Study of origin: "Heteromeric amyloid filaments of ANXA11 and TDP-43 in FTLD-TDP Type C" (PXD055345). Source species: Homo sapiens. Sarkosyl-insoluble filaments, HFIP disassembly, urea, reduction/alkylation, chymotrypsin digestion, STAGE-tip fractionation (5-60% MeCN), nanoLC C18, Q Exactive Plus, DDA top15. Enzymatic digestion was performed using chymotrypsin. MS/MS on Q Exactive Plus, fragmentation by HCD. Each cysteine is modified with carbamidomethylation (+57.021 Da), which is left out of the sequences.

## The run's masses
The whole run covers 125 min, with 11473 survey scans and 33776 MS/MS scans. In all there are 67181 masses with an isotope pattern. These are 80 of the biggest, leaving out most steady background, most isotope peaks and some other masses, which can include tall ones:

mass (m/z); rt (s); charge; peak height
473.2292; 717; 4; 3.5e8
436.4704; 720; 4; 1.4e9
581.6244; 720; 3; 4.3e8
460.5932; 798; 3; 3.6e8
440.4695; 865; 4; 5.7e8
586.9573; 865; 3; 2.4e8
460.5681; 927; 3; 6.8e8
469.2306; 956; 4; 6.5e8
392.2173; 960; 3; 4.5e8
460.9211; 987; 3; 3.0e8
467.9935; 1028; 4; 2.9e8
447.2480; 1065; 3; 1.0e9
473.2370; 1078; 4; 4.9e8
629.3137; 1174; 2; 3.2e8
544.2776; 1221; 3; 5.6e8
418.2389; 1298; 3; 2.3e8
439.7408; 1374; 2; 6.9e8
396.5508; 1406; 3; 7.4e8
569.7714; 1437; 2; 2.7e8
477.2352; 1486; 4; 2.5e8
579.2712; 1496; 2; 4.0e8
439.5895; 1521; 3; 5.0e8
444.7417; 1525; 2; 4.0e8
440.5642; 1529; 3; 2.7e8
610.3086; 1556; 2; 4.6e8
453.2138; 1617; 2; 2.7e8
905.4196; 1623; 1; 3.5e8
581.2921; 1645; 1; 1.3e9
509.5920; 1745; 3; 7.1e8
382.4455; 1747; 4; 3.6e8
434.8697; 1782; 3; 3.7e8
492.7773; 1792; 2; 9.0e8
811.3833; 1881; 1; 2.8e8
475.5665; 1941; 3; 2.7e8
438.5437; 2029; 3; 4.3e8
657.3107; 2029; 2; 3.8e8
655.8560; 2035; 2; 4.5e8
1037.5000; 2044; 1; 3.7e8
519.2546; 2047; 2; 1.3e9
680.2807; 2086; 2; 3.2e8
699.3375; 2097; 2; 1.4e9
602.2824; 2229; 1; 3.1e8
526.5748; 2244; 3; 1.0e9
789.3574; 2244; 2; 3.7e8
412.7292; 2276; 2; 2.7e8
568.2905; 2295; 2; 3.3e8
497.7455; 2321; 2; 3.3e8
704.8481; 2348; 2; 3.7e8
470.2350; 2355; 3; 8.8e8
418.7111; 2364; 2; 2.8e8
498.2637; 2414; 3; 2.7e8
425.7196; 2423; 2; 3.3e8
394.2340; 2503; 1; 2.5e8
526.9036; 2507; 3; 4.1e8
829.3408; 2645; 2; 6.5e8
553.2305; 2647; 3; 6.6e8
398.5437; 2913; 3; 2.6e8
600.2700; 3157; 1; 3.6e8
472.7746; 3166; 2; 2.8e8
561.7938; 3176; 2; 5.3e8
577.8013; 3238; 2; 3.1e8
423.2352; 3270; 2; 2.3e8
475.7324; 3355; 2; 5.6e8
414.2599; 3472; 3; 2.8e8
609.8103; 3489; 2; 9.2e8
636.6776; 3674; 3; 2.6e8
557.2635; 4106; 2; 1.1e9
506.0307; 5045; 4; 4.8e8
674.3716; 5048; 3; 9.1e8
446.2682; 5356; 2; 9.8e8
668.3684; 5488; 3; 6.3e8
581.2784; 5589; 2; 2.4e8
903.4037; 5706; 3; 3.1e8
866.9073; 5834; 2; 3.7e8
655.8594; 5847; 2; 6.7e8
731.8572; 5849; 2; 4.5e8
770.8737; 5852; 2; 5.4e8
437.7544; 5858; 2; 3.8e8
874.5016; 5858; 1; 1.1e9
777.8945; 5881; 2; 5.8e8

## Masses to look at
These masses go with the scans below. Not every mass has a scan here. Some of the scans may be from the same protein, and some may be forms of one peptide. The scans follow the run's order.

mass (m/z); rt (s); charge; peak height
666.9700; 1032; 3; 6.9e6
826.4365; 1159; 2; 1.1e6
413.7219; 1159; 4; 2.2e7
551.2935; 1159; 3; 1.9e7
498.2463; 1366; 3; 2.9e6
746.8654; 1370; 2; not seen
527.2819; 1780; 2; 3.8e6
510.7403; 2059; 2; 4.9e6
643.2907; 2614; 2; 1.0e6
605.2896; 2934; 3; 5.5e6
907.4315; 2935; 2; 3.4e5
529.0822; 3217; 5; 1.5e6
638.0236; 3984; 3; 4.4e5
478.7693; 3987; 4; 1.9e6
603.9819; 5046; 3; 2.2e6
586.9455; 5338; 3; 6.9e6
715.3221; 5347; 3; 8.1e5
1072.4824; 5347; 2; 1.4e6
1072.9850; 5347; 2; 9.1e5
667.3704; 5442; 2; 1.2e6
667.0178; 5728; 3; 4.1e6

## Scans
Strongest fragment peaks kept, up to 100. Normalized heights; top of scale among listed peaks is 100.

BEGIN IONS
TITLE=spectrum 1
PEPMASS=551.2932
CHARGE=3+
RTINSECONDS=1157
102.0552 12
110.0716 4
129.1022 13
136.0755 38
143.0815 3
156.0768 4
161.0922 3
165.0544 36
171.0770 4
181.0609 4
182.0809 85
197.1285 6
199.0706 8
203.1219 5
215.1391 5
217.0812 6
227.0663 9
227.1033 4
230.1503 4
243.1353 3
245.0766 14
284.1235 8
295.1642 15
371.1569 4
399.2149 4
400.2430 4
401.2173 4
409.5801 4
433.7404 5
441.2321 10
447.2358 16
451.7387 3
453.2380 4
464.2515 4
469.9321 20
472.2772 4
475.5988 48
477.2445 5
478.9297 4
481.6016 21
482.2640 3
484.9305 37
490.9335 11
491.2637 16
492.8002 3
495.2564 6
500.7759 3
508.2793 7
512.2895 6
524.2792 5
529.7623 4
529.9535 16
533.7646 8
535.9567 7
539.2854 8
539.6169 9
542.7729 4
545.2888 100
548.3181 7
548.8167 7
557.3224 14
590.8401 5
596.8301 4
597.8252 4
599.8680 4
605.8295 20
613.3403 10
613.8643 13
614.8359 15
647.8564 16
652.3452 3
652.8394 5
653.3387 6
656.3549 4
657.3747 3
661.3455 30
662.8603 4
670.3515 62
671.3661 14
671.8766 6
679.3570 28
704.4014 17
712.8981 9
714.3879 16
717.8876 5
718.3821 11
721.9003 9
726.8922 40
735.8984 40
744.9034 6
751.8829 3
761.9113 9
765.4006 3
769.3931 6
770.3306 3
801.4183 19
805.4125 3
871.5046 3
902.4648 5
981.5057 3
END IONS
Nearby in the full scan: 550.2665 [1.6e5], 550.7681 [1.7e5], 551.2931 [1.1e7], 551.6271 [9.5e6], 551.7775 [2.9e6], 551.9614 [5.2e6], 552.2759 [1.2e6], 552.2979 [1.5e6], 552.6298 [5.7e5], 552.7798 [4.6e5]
Putative peptide: EDLNKRKDTKEIY
Chance of being right: 0.99
From: Guanine nucleotide-binding protein G(i) subunit alpha-2 (GNAI2, P04899) (or a close relative)
Interpreted peaks: 182.0809 (y1), 295.1642 (y2), 590.8401 (y9++), 647.8564 (y10++), 704.4014 (y11++), 761.9113 (y12++), 508.2793 (y12+++), 245.0766 (b2), 614.8359 (b10++), 679.3570 (b11++), 735.8984 (b12++), 227.0663 (b2-H2O), 433.7404 (b7-H2O++), 981.5057 (b8-H2O), 491.2637 (b8-H2O++), 605.8295 (b10-H2O++), 670.3515 (b11-H2O++), 726.8922 (b12-H2O++), 102.0552 (a1), 217.0812 (a2), 545.2888 (parent-H2O+++), 215.1391 (int(EI-CO)), 230.1503 (int(TK)), 243.1353 (int(EI)), 472.2772 (int(TKEI)), 136.0755 (Imm-Y)

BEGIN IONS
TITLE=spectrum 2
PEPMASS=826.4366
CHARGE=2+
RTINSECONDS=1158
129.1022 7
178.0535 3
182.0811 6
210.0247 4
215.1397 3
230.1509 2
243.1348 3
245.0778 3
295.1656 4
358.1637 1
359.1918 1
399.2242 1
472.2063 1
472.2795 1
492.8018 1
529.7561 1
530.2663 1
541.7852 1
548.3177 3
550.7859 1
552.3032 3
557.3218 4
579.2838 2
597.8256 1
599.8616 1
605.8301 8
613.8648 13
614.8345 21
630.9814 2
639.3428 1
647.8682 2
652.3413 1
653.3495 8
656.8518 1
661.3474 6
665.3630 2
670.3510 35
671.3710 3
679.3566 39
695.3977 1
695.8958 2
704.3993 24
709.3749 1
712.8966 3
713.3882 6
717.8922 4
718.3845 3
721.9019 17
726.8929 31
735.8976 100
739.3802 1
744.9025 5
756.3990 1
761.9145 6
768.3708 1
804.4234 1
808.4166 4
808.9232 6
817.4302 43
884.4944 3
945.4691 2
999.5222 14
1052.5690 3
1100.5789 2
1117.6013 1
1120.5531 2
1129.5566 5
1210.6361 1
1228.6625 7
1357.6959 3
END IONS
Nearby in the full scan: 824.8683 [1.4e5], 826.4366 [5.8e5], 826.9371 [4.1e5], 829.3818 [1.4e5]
Same neutral mass as scan 1, in a different charge state and at about the same time. Recurring here: that scan's b2, b10++, b11++, b12++, y1, y2, y11++ and y12++.
Putative peptide: EDLNKRKDTKEIY
Chance of being right: 0.99
From: Guanine nucleotide-binding protein G(i) subunit alpha-2 (GNAI2, P04899) (or a close relative)
Interpreted peaks: 182.0811 (y1), 295.1656 (y2), 552.3032 (y4), 653.3495 (y5), 768.3708 (y6), 1052.5690 (y8), 704.3993 (y11++), 761.9145 (y12++), 245.0778 (b2), 358.1637 (b3), 472.2063 (b4), 756.3990 (b6), 884.4944 (b7), 999.5222 (b8), 1100.5789 (b9), 550.7859 (b9++), 1228.6625 (b10), 614.8345 (b10++), 1357.6959 (b11), 679.3566 (b11++), 735.8976 (b12++), 639.3428 (y10-NH3++), 695.3977 (y11-H2O++), 695.8958 (y11-NH3++), 739.3802 (b6-NH3), 541.7852 (b9-H2O++), 605.8301 (b10-H2O++), 670.3510 (b11-H2O++), 726.8929 (b12-H2O++), 817.4302 (parent-H2O++), 215.1397 (int(EI-CO)), 230.1509 (int(TK)), 243.1348 (int(EI)), 359.1918 (int(TKE)), 472.2795 (int(TKEI))

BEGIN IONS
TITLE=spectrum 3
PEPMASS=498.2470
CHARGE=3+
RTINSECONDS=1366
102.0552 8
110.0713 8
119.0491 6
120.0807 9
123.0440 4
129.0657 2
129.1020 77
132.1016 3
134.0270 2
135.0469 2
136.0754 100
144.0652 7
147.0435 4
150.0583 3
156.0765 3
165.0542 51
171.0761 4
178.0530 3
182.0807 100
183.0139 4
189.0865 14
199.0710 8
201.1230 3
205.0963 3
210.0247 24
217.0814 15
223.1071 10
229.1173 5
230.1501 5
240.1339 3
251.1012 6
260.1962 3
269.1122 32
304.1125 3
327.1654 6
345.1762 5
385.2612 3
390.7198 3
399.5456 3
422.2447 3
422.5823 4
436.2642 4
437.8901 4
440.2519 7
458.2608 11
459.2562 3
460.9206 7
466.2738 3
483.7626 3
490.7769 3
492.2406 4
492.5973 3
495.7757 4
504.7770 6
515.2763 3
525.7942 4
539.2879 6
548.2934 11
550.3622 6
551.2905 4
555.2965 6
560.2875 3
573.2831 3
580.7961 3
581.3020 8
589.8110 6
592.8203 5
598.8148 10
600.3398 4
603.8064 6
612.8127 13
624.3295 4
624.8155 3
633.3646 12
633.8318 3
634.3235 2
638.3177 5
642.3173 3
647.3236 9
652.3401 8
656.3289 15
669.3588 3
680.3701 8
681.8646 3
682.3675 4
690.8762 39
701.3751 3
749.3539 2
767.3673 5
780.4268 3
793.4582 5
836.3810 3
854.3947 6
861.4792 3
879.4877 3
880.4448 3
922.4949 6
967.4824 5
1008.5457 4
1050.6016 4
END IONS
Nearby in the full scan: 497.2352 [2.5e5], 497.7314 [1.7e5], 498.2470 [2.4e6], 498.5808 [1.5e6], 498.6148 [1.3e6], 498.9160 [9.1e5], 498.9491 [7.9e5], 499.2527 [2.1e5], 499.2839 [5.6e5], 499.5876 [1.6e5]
Putative peptide: DTKIGHKVESESY
Chance of being right: 0.99
From: Enolase-phosphatase E1 (ENOPH1, Q9UHY7)
Interpreted peaks: 182.0807 (y1), 269.1122 (y2), 217.0814 (b2), 345.1762 (b3), 458.2608 (b4), 515.2763 (b5), 652.3401 (b6), 780.4268 (b7), 390.7198 (b7++), 440.2519 (b8++), 1008.5457 (b9), 504.7770 (b9++), 548.2934 (b10++), 612.8127 (b11++), 656.3289 (b12++), 251.1012 (y2-H2O), 199.0710 (b2-H2O), 327.1654 (b3-H2O), 634.3235 (b6-H2O), 495.7757 (b9-H2O++), 539.2879 (b10-H2O++), 603.8064 (b11-H2O++), 647.3236 (b12-H2O++), 189.0865 (a2), 492.2406 (parent-H2O+++), 201.1230 (int(VE-CO)), 229.1173 (int(VE)), 230.1501 (int(TK)), 304.1125 (int(SES)), 436.2642 (int(KIGH)), 102.0552 (Imm-E), 110.0713 (Imm-H), 136.0754 (Imm-Y)

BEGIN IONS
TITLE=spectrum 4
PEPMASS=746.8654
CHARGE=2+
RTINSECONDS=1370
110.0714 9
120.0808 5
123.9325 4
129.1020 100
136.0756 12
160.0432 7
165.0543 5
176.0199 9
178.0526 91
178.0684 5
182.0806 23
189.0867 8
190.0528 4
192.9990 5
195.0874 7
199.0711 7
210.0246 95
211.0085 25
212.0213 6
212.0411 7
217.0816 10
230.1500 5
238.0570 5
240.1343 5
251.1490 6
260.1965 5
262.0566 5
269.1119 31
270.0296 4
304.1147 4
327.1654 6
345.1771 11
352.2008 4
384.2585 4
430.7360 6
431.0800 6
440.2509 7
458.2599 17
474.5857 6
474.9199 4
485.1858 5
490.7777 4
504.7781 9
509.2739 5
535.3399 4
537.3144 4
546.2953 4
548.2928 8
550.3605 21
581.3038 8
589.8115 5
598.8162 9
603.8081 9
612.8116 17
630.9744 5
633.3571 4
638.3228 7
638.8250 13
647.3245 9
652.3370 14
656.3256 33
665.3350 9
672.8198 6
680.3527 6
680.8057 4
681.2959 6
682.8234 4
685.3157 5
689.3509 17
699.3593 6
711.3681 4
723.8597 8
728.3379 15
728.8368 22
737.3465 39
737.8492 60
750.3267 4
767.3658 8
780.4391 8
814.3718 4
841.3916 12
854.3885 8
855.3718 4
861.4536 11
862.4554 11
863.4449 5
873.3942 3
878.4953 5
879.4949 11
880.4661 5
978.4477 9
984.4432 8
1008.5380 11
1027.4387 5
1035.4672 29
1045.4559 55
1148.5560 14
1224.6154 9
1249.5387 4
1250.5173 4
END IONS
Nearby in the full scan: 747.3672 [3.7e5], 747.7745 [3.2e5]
The same neutral mass as scan 3, at another charge and at about the same time. Recurring here: that scan's b8++, b9, b9++, b10++, b11++, b12++, y1 and y2.
Putative peptide: DTKIGHKVESESY
Chance of being right: 0.99
From: Enolase-phosphatase E1 (ENOPH1, Q9UHY7)
Interpreted peaks: 182.0806 (y1), 269.1119 (y2), 485.1858 (y4), 841.3916 (y7), 978.4477 (y8), 1035.4672 (y9), 1148.5560 (y10), 638.8250 (y11++), 689.3509 (y12++), 217.0816 (b2), 345.1771 (b3), 458.2599 (b4), 652.3370 (b6), 780.4391 (b7), 879.4949 (b8), 440.2509 (b8++), 1008.5380 (b9), 504.7781 (b9++), 548.2928 (b10++), 1224.6154 (b11), 612.8116 (b11++), 656.3256 (b12++), 680.3527 (y12-H2O++), 199.0711 (b2-H2O), 327.1654 (b3-H2O), 603.8081 (b11-H2O++), 647.3245 (b12-H2O++), 189.0867 (a2), 737.8492 (parent-H2O++), 304.1147 (int(SES)), 110.0714 (Imm-H), 136.0756 (Imm-Y)

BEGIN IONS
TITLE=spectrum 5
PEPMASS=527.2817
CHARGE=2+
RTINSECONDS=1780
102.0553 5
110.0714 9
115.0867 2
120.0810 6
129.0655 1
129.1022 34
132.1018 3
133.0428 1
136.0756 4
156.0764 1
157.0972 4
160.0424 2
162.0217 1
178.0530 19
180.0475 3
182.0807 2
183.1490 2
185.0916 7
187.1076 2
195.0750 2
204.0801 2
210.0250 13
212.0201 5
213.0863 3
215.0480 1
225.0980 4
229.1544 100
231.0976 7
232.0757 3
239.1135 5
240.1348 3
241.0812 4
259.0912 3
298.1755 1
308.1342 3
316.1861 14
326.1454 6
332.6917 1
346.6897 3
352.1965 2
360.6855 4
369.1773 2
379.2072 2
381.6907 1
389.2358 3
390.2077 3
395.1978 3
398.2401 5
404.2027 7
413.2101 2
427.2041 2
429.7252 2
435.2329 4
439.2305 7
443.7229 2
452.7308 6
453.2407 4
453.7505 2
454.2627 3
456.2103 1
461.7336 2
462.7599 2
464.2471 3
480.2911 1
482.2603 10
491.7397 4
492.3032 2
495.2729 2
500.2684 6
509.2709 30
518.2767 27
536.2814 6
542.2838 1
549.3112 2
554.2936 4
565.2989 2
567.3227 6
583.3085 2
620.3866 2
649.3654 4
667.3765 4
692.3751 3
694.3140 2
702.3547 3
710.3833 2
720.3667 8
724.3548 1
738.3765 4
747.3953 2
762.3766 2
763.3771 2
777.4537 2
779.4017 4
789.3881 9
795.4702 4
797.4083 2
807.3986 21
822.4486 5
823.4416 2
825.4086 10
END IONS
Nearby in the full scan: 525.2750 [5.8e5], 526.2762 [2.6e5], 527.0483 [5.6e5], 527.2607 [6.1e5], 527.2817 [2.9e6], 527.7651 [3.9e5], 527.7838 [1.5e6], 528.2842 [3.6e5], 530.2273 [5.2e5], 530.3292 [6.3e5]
Putative peptide: EEKITHSPL
Chance of being right: 0.99
From: Guanine nucleotide-binding protein G(i) subunit alpha-2 (GNAI2, P04899)
Interpreted peaks: 132.1018 (y1), 229.1544 (y2), 316.1861 (y3), 453.2407 (y4), 554.2936 (y5), 667.3765 (y6), 795.4702 (y7), 398.2401 (y7++), 462.7599 (y8++), 259.0912 (b2), 500.2684 (b4), 738.3765 (b6), 825.4086 (b7), 413.2101 (b7++), 461.7336 (b8++), 298.1755 (y3-H2O), 435.2329 (y4-H2O), 536.2814 (y5-H2O), 649.3654 (y6-H2O), 777.4537 (y7-H2O), 389.2358 (y7-H2O++), 453.7505 (y8-H2O++), 241.0812 (b2-H2O), 369.1773 (b3-H2O), 482.2603 (b4-H2O), 583.3085 (b5-H2O), 720.3667 (b6-H2O), 360.6855 (b6-H2O++), 807.3986 (b7-H2O), 404.2027 (b7-H2O++), 452.7308 (b8-H2O++), 102.0553 (a1), 231.0976 (a2), 710.3833 (a6), 797.4083 (a7), 518.2767 (parent-H2O++), 157.0972 (int(SP-CO)), 185.0916 (int(SP)), 225.0980 (int(HS)), 239.1135 (int(TH)), 308.1342 (int(THS-H2O)), 326.1454 (int(THS)), 352.1965 (int(ITH)), 439.2305 (int(ITHS)), 480.2911 (int(KITH)), 110.0714 (Imm-H)

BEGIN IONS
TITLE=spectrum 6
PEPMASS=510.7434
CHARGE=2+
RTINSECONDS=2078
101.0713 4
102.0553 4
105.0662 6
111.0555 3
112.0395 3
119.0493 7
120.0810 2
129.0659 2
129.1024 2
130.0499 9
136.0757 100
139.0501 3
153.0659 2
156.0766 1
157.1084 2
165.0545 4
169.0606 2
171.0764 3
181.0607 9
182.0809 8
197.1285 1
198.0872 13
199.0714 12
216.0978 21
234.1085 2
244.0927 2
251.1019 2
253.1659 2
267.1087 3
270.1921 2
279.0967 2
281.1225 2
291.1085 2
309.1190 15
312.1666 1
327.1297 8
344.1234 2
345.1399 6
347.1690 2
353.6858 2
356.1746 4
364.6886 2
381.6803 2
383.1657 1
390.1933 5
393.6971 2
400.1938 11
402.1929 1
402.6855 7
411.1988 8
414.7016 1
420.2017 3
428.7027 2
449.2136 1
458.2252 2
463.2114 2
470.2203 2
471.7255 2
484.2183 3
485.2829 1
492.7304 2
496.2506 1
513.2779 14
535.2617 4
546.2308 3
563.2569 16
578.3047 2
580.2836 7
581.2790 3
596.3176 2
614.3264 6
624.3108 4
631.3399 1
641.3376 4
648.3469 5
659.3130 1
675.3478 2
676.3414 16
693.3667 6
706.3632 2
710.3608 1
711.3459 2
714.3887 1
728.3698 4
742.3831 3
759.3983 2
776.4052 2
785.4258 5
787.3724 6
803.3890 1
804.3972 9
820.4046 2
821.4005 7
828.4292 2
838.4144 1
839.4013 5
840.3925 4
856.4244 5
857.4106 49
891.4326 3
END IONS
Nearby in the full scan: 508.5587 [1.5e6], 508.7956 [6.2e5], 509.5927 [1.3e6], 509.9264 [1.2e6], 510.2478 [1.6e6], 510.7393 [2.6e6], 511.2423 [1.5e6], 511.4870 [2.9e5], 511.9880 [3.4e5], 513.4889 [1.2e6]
Putative peptide: DYQLRYY
Chance of being right: 0.25
Alternative assignments: DYQRLYY (confidence 0.10); ESQIDRIC (confidence 0.05)
From: Ephrin type-B receptor 6 (EPHB6, O15197), if the peptide is right
Interpreted peaks for the leading candidate: 182.0809 (y1), 345.1399 (y2), 614.3264 (y4), 742.3831 (y5), 279.0967 (b2), 676.3414 (b5), 839.4013 (b6), 420.2017 (b6++), 327.1297 (y2-H2O), 484.2183 (y3-NH3), 596.3176 (y4-H2O), 659.3130 (b5-NH3), 821.4005 (b6-H2O), 411.1988 (b6-H2O++), 251.1019 (a2), 648.3469 (a5), 101.0713 (Imm-Q), 136.0757 (Imm-Y)

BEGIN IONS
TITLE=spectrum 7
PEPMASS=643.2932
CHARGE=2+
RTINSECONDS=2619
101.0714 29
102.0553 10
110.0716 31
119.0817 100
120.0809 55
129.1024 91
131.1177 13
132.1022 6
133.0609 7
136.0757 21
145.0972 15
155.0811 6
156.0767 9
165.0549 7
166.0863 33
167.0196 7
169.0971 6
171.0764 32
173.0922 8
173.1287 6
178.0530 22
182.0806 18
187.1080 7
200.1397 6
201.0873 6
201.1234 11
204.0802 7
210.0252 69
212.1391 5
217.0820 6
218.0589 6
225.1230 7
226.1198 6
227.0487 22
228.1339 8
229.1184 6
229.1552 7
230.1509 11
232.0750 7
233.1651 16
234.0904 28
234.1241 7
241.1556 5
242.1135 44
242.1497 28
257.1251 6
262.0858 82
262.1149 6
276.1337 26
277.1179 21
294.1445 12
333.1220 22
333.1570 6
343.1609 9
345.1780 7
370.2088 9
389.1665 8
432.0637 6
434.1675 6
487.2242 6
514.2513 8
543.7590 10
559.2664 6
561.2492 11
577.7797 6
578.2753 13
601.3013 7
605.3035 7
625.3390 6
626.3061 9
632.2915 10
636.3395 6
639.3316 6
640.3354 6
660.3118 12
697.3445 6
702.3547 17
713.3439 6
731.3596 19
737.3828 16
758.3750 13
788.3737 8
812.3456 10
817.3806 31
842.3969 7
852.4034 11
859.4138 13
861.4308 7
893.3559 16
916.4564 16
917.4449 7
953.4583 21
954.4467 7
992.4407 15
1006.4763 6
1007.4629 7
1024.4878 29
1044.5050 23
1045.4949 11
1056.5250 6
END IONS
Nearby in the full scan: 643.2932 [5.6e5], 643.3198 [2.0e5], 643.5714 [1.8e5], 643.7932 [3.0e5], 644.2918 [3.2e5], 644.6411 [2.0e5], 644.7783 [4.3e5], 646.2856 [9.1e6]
Putative peptide: TCATDTKN(deam)VQF
Chance of being right: 0.90
From: Guanine nucleotide-binding protein G(i) subunit alpha-2 (GNAI2, P04899) (or a close relative)
Interpreted peaks: 166.0863 (y1), 294.1445 (y2), 636.3395 (y5), 737.3828 (y6), 852.4034 (y7), 953.4583 (y8), 1024.4878 (y9), 262.0858 (b2), 333.1220 (b3), 434.1675 (b4), 893.3559 (b8), 992.4407 (b9), 276.1337 (y2-H2O), 277.1179 (y2-NH3), 1006.4763 (y9-H2O), 1007.4629 (y9-NH3), 234.0904 (a2), 343.1609 (int(N(deam)VQ)), 345.1780 (int(DTK)), 389.1665 (int(ATDT)), 101.0714 (Imm-Q), 120.0809 (Imm-F)

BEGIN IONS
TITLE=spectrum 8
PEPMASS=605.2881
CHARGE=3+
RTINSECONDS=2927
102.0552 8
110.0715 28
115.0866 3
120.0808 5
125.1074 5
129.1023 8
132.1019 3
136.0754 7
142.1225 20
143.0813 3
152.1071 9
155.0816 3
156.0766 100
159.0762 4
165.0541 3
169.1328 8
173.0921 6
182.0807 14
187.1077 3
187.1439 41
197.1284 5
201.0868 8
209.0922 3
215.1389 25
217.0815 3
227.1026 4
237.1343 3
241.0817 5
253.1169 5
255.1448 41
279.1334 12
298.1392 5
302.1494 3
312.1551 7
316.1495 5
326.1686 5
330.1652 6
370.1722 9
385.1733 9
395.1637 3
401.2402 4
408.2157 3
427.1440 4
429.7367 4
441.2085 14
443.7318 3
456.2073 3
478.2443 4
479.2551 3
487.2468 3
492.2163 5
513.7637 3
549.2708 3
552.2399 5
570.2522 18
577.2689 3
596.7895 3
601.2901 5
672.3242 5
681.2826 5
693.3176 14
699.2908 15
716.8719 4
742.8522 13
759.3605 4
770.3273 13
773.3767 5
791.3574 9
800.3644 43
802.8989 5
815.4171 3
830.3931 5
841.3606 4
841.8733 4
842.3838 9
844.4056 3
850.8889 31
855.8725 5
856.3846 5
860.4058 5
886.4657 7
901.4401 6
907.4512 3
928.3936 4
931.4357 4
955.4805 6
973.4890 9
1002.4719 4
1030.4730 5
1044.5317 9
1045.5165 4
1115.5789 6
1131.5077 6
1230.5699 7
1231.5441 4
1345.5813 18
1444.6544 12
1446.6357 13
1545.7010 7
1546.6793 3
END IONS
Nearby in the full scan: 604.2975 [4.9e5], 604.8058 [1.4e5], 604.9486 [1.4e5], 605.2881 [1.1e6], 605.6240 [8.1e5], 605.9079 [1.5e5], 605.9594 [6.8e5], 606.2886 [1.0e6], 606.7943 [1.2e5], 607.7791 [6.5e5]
Putative peptide: LTDVTREASAAEEADVH
Chance of being right: 0.99
From: Enolase-phosphatase E1 (ENOPH1, Q9UHY7)
Interpreted peaks: 156.0766 (y1), 255.1448 (y2), 370.1722 (y3), 441.2085 (y4), 570.2522 (y5), 699.2908 (y6), 770.3273 (y7), 841.3606 (y8), 928.3936 (y9), 693.3176 (y13++), 742.8522 (y14++), 800.3644 (y15++), 850.8889 (y16++), 215.1389 (b2), 330.1652 (b3), 815.4171 (b7), 408.2157 (b7++), 886.4657 (b8), 443.7318 (b8++), 973.4890 (b9), 487.2468 (b9++), 1044.5317 (b10), 1115.5789 (b11), 237.1343 (y2-H2O), 552.2399 (y5-H2O), 681.2826 (y6-H2O), 791.3574 (y15-H2O++), 841.8733 (y16-H2O++), 842.3838 (y16-NH3++), 197.1284 (b2-H2O), 312.1551 (b3-H2O), 955.4805 (b9-H2O), 478.2443 (b9-H2O++), 513.7637 (b10-H2O++), 187.1439 (a2), 115.0866 (int(AA-CO)), 143.0813 (int(AA)), 159.0762 (int(AS)), 173.0921 (int(EA-CO)), 201.0868 (int(EA)), 217.0815 (int(TD)), 298.1392 (int(TDV-H2O)), 316.1495 (int(TDV)), 102.0552 (Imm-E), 110.0715 (Imm-H)

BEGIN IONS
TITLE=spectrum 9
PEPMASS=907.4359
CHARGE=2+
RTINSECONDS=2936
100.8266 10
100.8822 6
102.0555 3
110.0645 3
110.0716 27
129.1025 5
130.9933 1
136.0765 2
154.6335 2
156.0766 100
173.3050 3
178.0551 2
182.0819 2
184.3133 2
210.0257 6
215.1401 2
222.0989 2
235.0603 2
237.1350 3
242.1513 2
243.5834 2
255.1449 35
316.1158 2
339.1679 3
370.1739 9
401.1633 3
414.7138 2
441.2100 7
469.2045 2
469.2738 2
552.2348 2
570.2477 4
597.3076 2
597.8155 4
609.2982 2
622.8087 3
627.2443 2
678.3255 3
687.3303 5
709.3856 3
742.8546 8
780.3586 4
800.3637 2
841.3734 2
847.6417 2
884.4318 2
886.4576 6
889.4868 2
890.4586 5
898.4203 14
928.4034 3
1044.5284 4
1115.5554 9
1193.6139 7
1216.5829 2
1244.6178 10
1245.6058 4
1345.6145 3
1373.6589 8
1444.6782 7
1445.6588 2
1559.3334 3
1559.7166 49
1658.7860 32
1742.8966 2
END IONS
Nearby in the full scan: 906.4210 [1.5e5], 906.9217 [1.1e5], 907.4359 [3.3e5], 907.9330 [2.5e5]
Same neutral mass as scan 8, in a different charge state and at about the same time. Shared peaks include that scan's y2, y3, y4, y5, y8, y9, y14++ and y15++.
Putative peptide: LTDVTREASAAEEADVH
Chance of being right: 0.90
From: Enolase-phosphatase E1 (ENOPH1, Q9UHY7)
Interpreted peaks: 156.0766 (y1), 255.1449 (y2), 370.1739 (y3), 441.2100 (y4), 570.2477 (y5), 841.3734 (y8), 928.4034 (y9), 742.8546 (y14++), 800.3637 (y15++), 215.1401 (b2), 886.4576 (b8), 1044.5284 (b10), 1115.5554 (b11), 1244.6178 (b12), 622.8087 (b12++), 1373.6589 (b13), 687.3303 (b13++), 1444.6782 (b14), 1559.7166 (b15), 780.3586 (b15++), 1658.7860 (b16), 237.1350 (y2-H2O), 552.2348 (y5-H2O), 678.3255 (b13-H2O++), 898.4203 (parent-H2O++), 316.1158 (int(EAD)), 401.1633 (int(AAEE)), 102.0555 (Imm-E), 110.0716 (Imm-H)

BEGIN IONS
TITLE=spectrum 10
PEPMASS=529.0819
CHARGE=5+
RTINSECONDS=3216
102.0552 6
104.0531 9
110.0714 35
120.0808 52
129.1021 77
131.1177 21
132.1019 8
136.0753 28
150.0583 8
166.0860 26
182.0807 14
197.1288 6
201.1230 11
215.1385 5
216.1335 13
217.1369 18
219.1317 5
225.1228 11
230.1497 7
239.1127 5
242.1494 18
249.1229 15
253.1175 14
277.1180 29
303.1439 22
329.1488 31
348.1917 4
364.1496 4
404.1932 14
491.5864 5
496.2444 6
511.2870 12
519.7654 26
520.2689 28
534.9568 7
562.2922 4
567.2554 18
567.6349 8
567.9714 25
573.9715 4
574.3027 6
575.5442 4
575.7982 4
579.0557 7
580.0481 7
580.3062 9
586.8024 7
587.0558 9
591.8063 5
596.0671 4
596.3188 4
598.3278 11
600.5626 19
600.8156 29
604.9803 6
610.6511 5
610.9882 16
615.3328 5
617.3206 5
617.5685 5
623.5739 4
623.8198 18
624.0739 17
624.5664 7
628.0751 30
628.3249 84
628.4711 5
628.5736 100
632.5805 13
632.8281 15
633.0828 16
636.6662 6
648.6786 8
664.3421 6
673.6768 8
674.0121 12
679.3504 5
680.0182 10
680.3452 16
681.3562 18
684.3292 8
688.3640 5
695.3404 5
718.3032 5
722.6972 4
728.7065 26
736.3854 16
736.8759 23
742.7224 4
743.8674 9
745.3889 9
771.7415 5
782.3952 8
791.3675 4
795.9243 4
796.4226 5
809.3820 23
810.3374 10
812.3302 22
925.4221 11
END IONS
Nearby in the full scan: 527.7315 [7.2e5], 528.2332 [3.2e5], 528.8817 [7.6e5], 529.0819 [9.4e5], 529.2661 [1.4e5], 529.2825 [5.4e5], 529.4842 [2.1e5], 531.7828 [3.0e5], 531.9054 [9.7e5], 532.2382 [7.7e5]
Putative peptide: IQSKFEDLNKRKDTKEIYTHF selected as M+1
Chance of being right: 0.98
From: Guanine nucleotide-binding protein G(i) subunit alpha-2 (GNAI2, P04899)
Interpreted peaks: 166.0860 (y1), 303.1439 (y2), 404.1932 (y3), 567.2554 (y4), 680.3452 (y5), 809.3820 (y6), 519.7654 (y8++), 598.3278 (y14+++), 636.6662 (y15+++), 728.7065 (y17+++), 242.1494 (b2), 534.9568 (b13+++), 791.3675 (y6-H2O), 225.1228 (b2-NH3), 102.0552 (Imm-E), 110.0714 (Imm-H), 120.0808 (Imm-F), 136.0753 (Imm-Y), 520.2689 (y8++ M+1)

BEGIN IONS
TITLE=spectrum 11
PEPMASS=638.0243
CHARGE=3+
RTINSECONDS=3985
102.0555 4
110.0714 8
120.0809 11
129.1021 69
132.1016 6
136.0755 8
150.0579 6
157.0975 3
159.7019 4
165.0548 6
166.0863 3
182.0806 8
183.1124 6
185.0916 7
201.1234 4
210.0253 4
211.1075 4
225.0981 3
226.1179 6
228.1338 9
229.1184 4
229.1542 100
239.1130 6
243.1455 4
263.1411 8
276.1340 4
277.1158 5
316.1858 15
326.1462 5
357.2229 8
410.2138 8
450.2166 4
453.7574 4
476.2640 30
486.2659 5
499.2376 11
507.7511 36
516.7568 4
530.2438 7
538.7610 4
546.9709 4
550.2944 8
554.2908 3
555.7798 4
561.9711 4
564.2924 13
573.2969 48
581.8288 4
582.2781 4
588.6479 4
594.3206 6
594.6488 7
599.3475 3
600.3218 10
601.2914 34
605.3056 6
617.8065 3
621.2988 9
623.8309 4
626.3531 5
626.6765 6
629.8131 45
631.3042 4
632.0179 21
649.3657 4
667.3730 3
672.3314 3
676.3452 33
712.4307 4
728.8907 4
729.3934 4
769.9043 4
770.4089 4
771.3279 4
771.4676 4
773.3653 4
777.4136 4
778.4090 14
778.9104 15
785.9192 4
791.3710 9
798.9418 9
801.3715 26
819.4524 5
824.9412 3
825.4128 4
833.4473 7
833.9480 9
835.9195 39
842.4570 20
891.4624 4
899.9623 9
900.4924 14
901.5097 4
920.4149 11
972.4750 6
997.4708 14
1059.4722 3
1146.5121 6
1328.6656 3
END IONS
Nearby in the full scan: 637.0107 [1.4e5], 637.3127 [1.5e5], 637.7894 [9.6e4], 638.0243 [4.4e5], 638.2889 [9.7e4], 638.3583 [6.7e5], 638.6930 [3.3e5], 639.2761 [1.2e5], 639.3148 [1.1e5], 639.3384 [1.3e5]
Compared with scan 5, the neutral mass is about 858.50 Da heavier. Recurring here: scan 5's y1, y2, y3, y5 and y6. Shifted by that mass, divided by the ion's charge: scan 5's b7++ to 842.4570 (b14++ here).
Putative peptide: LNKKDLFEEKITHSPL
Chance of being right: 0.99
From: Guanine nucleotide-binding protein G(i) subunit alpha-2 (GNAI2, P04899)
Interpreted peaks: 132.1016 (y1), 229.1542 (y2), 316.1858 (y3), 554.2908 (y5), 667.3730 (y6), 778.9104 (y13++), 228.1338 (b2), 599.3475 (b5), 712.4307 (b6), 798.9418 (b13++), 842.4570 (b14++), 649.3657 (y6-H2O), 453.7574 (y8-H2O++), 769.9043 (y13-H2O++), 770.4089 (y13-NH3++), 891.4624 (y15-NH3++), 211.1075 (b2-NH3), 486.2659 (b8-NH3++), 550.2944 (b9-H2O++), 833.4473 (b14-H2O++), 833.9480 (b14-NH3++), 632.0179 (parent-H2O+++), 326.1462 (int(THS)), 102.0555 (Imm-E), 110.0714 (Imm-H), 120.0809 (Imm-F)

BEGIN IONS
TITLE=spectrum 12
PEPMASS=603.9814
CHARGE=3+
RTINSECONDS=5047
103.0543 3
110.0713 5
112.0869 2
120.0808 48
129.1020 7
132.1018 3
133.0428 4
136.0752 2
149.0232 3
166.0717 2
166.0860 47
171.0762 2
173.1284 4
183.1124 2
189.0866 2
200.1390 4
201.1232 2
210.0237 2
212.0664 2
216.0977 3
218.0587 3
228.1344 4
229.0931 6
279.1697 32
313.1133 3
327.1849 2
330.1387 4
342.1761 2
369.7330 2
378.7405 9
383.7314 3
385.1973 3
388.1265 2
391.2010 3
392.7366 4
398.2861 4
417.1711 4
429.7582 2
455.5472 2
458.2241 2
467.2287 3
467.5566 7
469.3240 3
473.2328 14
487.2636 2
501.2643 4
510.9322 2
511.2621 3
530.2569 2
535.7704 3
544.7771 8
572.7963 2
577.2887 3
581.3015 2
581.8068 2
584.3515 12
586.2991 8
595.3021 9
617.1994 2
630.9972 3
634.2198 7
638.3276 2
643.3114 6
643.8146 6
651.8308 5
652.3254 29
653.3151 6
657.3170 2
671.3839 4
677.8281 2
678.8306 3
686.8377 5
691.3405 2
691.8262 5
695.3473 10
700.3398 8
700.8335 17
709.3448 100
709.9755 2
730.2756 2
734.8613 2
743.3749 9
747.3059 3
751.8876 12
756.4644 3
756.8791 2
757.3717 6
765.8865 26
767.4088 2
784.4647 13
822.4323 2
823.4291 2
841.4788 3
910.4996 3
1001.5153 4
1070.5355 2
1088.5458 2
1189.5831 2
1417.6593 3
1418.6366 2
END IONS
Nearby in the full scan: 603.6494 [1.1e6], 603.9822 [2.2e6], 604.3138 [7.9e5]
Putative peptide: RKIADSIGCSTNNILF selected as M+1
Chance of being right: 0.99
From: Enolase-phosphatase E1 (ENOPH1, Q9UHY7)
Interpreted peaks: 166.0860 (y1), 279.1697 (y2), 398.2861 (b3), 469.3240 (b4), 584.3515 (b5), 671.3839 (b6), 784.4647 (b7), 392.7366 (b7++), 841.4788 (b8), 1001.5153 (b9), 501.2643 (b9++), 1088.5458 (b10), 544.7771 (b10++), 1189.5831 (b11), 595.3021 (b11++), 652.3254 (b12++), 709.3448 (b13++), 765.8865 (b14++), 822.4323 (b15++), 327.1849 (b6-H2O++), 383.7314 (b7-H2O++), 1070.5355 (b10-H2O), 535.7704 (b10-H2O++), 586.2991 (b11-H2O++), 643.3114 (b12-H2O++), 643.8146 (b12-NH3++), 700.3398 (b13-H2O++), 700.8335 (b13-NH3++), 756.8791 (b14-H2O++), 757.3717 (b14-NH3++), 171.0762 (int(ST-H2O)), 173.1284 (int(SI-CO)), 183.1124 (int(SI-H2O)), 189.0866 (int(ST)), 200.1390 (int(NI-CO)), 201.1232 (int(SI)), 216.0977 (int(TN)), 218.0587 (int(GC)), 228.1344 (int(NI)), 229.0931 (int(NN)), 330.1387 (int(TNN)), 342.1761 (int(NNI)), 417.1711 (int(STNN)), 112.0869 (Imm-R-NH3), 120.0808 (Imm-F), 133.0428 (Imm-C(cam))

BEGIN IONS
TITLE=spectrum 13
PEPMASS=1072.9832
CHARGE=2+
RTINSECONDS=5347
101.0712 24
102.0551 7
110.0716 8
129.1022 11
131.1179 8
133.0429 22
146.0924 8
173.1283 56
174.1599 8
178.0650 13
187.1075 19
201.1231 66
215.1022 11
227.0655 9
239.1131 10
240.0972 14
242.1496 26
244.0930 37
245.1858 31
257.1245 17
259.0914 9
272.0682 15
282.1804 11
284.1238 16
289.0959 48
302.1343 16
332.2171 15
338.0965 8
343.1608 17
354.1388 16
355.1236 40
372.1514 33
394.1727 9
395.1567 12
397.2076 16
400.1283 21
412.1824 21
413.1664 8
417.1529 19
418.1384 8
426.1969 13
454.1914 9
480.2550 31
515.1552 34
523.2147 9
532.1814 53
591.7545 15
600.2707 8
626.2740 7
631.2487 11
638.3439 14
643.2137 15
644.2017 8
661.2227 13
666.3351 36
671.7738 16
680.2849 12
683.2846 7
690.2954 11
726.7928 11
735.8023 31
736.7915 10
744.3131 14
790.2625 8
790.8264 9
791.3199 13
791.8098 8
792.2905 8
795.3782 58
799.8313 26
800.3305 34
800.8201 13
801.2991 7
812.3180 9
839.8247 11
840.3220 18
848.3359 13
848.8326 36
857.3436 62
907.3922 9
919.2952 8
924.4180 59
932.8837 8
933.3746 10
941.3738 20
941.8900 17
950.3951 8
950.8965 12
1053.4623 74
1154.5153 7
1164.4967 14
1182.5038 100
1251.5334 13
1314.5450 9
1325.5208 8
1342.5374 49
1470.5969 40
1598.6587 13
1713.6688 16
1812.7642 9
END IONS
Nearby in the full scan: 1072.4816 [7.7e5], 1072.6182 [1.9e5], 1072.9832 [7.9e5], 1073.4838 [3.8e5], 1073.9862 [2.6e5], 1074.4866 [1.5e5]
Putative peptide: LQTHWEEEECQQDVSLL selected as M+1
Chance of being right: 0.99
From: Enolase-phosphatase E1 (ENOPH1, Q9UHY7)
Interpreted peaks: 245.1858 (y2), 332.2171 (y3), 242.1496 (b2), 480.2550 (b4), 666.3351 (b5), 795.3782 (b6), 924.4180 (b7), 1053.4623 (b8), 1182.5038 (b9), 591.7545 (b9++), 1342.5374 (b10), 671.7738 (b10++), 1470.5969 (b11), 735.8023 (b11++), 1598.6587 (b12), 799.8313 (b12++), 1713.6688 (b13), 857.3436 (b13++), 1812.7642 (b14), 950.3951 (b15++), 907.3922 (b7-NH3), 1164.4967 (b9-H2O), 1325.5208 (b10-NH3), 726.7928 (b11-H2O++), 790.8264 (b12-H2O++), 791.3199 (b12-NH3++), 848.3359 (b13-H2O++), 848.8326 (b13-NH3++), 941.8900 (b15-NH3++), 638.3439 (a5), 1154.5153 (a9), 1314.5450 (a10), 173.1283 (int(SL-CO)), 187.1075 (int(VS)), 201.1231 (int(SL)), 215.1022 (int(DV)), 239.1131 (int(TH)), 244.0930 (int(QD)), 257.1245 (int(QQ)), 259.0914 (int(EE)), 284.1238 (int(DVS-H2O)), 289.0959 (int(CQ)), 302.1343 (int(DVS)), 343.1608 (int(QDV)), 372.1514 (int(QQD)), 400.1283 (int(ECQ-H2O)), 417.1529 (int(CQQ)), 418.1384 (int(ECQ)), 532.1814 (int(CQQD)), 101.0712 (Imm-Q), 102.0551 (Imm-E), 110.0716 (Imm-H), 133.0429 (Imm-C(cam)), 800.3305 (b12++ M+1), 950.8965 (b15++ M+1)

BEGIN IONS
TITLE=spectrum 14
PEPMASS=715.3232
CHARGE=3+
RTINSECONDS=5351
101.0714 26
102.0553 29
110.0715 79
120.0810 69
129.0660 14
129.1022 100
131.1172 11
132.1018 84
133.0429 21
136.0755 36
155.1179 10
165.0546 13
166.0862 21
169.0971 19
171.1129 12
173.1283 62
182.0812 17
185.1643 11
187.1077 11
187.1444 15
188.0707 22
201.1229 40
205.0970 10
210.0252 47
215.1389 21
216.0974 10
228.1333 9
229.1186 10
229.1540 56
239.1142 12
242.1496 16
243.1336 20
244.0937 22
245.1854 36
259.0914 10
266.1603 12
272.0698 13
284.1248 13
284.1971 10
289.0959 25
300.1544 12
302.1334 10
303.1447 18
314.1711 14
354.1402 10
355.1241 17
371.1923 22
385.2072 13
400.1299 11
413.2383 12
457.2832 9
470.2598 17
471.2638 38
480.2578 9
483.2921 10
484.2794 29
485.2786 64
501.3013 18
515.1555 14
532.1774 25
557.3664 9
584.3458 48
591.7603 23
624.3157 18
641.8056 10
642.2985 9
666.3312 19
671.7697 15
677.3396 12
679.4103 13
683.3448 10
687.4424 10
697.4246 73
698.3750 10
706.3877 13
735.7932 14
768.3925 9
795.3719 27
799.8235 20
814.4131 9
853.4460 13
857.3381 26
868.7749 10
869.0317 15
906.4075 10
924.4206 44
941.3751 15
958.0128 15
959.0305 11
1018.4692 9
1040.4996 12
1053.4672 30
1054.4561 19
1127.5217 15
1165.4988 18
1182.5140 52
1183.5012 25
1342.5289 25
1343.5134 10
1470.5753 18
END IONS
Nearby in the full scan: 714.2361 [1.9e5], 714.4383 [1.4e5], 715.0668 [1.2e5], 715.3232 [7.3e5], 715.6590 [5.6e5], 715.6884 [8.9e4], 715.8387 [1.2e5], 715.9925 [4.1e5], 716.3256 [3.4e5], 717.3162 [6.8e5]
Putative peptide: LQTHWEEEECQQDVSLL
Chance of being right: 0.99
From: Enolase-phosphatase E1 (ENOPH1, Q9UHY7)
Interpreted peaks: 132.1018 (y1), 245.1854 (y2), 242.1496 (b2), 480.2578 (b4), 666.3312 (b5), 795.3719 (b6), 924.4206 (b7), 1053.4672 (b8), 1182.5140 (b9), 591.7603 (b9++), 1342.5289 (b10), 671.7697 (b10++), 1470.5753 (b11), 735.7932 (b11++), 799.8235 (b12++), 857.3381 (b13++), 906.4075 (b7-H2O), 1165.4988 (b9-NH3), 941.3751 (b15-H2O++), 284.1248 (int(DVS-H2O)), 302.1334 (int(DVS)), 532.1774 (int(CQQD)), 101.0714 (Imm-Q), 102.0553 (Imm-E), 110.0715 (Imm-H), 133.0429 (Imm-C(cam))

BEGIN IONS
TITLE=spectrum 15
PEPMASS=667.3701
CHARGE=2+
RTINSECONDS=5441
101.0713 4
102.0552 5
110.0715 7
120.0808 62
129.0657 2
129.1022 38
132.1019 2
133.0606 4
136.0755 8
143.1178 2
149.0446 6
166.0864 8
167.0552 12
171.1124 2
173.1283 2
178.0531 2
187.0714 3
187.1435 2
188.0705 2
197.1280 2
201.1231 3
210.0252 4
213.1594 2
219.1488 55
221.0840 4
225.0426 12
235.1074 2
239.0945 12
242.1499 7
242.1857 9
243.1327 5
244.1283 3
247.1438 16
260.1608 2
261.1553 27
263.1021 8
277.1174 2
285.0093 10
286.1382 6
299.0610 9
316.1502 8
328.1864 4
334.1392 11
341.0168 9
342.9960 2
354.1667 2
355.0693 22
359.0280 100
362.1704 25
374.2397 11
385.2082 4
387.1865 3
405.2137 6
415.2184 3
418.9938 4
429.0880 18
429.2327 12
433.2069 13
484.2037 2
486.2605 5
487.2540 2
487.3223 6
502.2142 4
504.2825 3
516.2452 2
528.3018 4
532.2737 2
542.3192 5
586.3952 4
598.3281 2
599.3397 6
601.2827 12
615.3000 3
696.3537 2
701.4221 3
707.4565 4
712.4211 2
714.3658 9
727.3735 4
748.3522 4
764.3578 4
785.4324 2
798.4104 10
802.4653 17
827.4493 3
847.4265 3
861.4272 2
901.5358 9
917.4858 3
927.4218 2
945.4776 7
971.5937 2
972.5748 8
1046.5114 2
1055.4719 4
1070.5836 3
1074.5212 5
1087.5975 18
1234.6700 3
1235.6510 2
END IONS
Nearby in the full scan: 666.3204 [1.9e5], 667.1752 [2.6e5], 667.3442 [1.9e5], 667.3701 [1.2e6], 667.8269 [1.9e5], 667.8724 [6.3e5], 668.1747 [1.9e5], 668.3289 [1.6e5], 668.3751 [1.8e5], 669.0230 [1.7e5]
Putative peptide: VFDAVTDVIIKN
Chance of being right: 0.99
From: Guanine nucleotide-binding protein G(i) subunit alpha-2 (GNAI2, P04899) (or a close relative)
Interpreted peaks: 133.0606 (y1), 261.1553 (y2), 374.2397 (y3), 487.3223 (y4), 586.3952 (y5), 701.4221 (y6), 802.4653 (y7), 901.5358 (y8), 972.5748 (y9), 1087.5975 (y10), 1234.6700 (y11), 247.1438 (b2), 362.1704 (b3), 433.2069 (b4), 532.2737 (b5), 748.3522 (b7), 847.4265 (b8), 244.1283 (y2-NH3), 785.4324 (y7-NH3), 1070.5836 (y10-NH3), 219.1488 (a2), 405.2137 (a4), 504.2825 (a5), 286.1382 (int(DAV)), 316.1502 (int(VTD)), 328.1864 (int(DVI)), 334.1392 (int(FDA)), 387.1865 (int(DAVT)), 415.2184 (int(VTDV)), 429.2327 (int(TDVI)), 120.0808 (Imm-F)

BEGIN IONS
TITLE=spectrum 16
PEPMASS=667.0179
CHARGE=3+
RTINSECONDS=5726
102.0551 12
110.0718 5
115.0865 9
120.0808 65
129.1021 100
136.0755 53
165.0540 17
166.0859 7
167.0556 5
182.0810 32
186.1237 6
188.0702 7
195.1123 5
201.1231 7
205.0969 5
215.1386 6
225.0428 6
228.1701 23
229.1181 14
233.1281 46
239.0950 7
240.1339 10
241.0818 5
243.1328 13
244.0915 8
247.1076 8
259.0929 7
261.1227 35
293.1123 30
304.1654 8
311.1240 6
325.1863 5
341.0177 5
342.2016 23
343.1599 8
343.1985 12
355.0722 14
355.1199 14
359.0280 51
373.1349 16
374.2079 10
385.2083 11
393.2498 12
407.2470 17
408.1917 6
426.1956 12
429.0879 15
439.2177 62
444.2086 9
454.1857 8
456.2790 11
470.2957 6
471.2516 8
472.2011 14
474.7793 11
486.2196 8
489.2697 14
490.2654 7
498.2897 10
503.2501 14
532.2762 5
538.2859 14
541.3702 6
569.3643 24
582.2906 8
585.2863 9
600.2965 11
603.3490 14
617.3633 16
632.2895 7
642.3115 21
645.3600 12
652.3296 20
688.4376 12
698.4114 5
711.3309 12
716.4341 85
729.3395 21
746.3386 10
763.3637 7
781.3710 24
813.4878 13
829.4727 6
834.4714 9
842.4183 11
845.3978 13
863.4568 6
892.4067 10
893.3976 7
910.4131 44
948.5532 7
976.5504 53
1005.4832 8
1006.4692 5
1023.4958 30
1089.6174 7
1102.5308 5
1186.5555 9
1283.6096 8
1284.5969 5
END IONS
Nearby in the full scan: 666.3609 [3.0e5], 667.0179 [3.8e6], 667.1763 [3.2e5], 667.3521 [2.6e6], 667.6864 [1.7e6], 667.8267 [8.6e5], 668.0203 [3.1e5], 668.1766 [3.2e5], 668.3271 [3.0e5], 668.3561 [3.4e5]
Putative peptide: VKDILFPYIEENVKEY
Chance of being right: 0.99
From: Enolase-phosphatase E1 (ENOPH1, Q9UHY7)
Interpreted peaks: 182.0810 (y1), 311.1240 (y2), 439.2177 (y3), 538.2859 (y4), 652.3296 (y5), 781.3710 (y6), 910.4131 (y7), 1023.4958 (y8), 1186.5555 (y9), 1283.6096 (y10), 642.3115 (y10++), 228.1701 (b2), 343.1985 (b3), 456.2790 (b4), 569.3643 (b5), 716.4341 (b6), 813.4878 (b7), 407.2470 (b7++), 976.5504 (b8), 293.1123 (y2-H2O), 763.3637 (y6-H2O), 892.4067 (y7-H2O), 893.3976 (y7-NH3), 1005.4832 (y8-H2O), 1006.4692 (y8-NH3), 503.2501 (y8-H2O++), 325.1863 (b3-H2O), 541.3702 (a5), 688.4376 (a6), 948.5532 (a8), 201.1231 (int(DI-CO)), 215.1386 (int(IE-CO)), 229.1181 (int(DI)), 233.1281 (int(PY-CO)), 241.0818 (int(EE-H2O)), 243.1328 (int(IE)), 244.0915 (int(EN)), 259.0929 (int(EE)), 261.1227 (int(PY)), 342.2016 (int(DIL)), 343.1599 (int(ENV)), 373.1349 (int(EEN)), 374.2079 (int(PYI)), 408.1917 (int(FPY)), 470.2957 (int(KDIL)), 471.2516 (int(ENVK)), 472.2011 (int(EENV)), 486.2196 (int(IEEN)), 489.2697 (int(DILF)), 632.2895 (int(PYIEE)), 746.3386 (int(PYIEEN)), 102.0551 (Imm-E), 120.0808 (Imm-F), 136.0755 (Imm-Y)

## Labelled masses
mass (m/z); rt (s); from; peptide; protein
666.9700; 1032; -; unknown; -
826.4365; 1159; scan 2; EDLNKRKDTKEIY; GNAI2 (or a close relative)
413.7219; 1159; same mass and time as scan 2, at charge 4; EDLNKRKDTKEIY; GNAI2 (or a close relative)
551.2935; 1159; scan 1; EDLNKRKDTKEIY; GNAI2 (or a close relative)
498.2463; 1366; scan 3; DTKIGHKVESESY; ENOPH1
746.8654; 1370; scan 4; DTKIGHKVESESY; ENOPH1
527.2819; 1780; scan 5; EEKITHSPL; GNAI2
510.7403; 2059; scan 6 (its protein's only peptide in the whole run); DYQLRYY (only a guess); EPHB6, if the peptide is right (rests on one peptide)
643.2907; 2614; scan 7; TCATDTKN(deam)VQF; GNAI2 (or a close relative)
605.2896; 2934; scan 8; LTDVTREASAAEEADVH; ENOPH1
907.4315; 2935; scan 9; LTDVTREASAAEEADVH; ENOPH1
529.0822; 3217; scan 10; IQSKFEDLNKRKDTKEIYTHF selected as M+1; GNAI2
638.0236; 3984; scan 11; LNKKDLFEEKITHSPL; GNAI2
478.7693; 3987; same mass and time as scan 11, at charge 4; LNKKDLFEEKITHSPL; GNAI2
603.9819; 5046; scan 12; RKIADSIGCSTNNILF selected as M+1; ENOPH1
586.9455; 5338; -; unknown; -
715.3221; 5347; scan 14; LQTHWEEEECQQDVSLL; ENOPH1
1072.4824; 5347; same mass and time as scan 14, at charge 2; LQTHWEEEECQQDVSLL; ENOPH1
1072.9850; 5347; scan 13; LQTHWEEEECQQDVSLL selected as M+1; ENOPH1
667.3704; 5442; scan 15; VFDAVTDVIIKN; GNAI2 (or a close relative)
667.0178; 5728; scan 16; VKDILFPYIEENVKEY; ENOPH1

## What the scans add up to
- Scans 1, 2, 5, 7, 10, 11 and 15: 6 peptides of Guanine nucleotide-binding protein G(i) subunit alpha-2 (GNAI2, P04899). These scans cover residues 269-284 and 304-347 of its 355 residues. 3 of the peptides could also come from a close relative.
- Scans 3, 4, 8, 9, 12, 13, 14 and 16: 5 peptides of Enolase-phosphatase E1 (ENOPH1, Q9UHY7). These scans cover residues 27-59 and 181-226 of its 261 residues.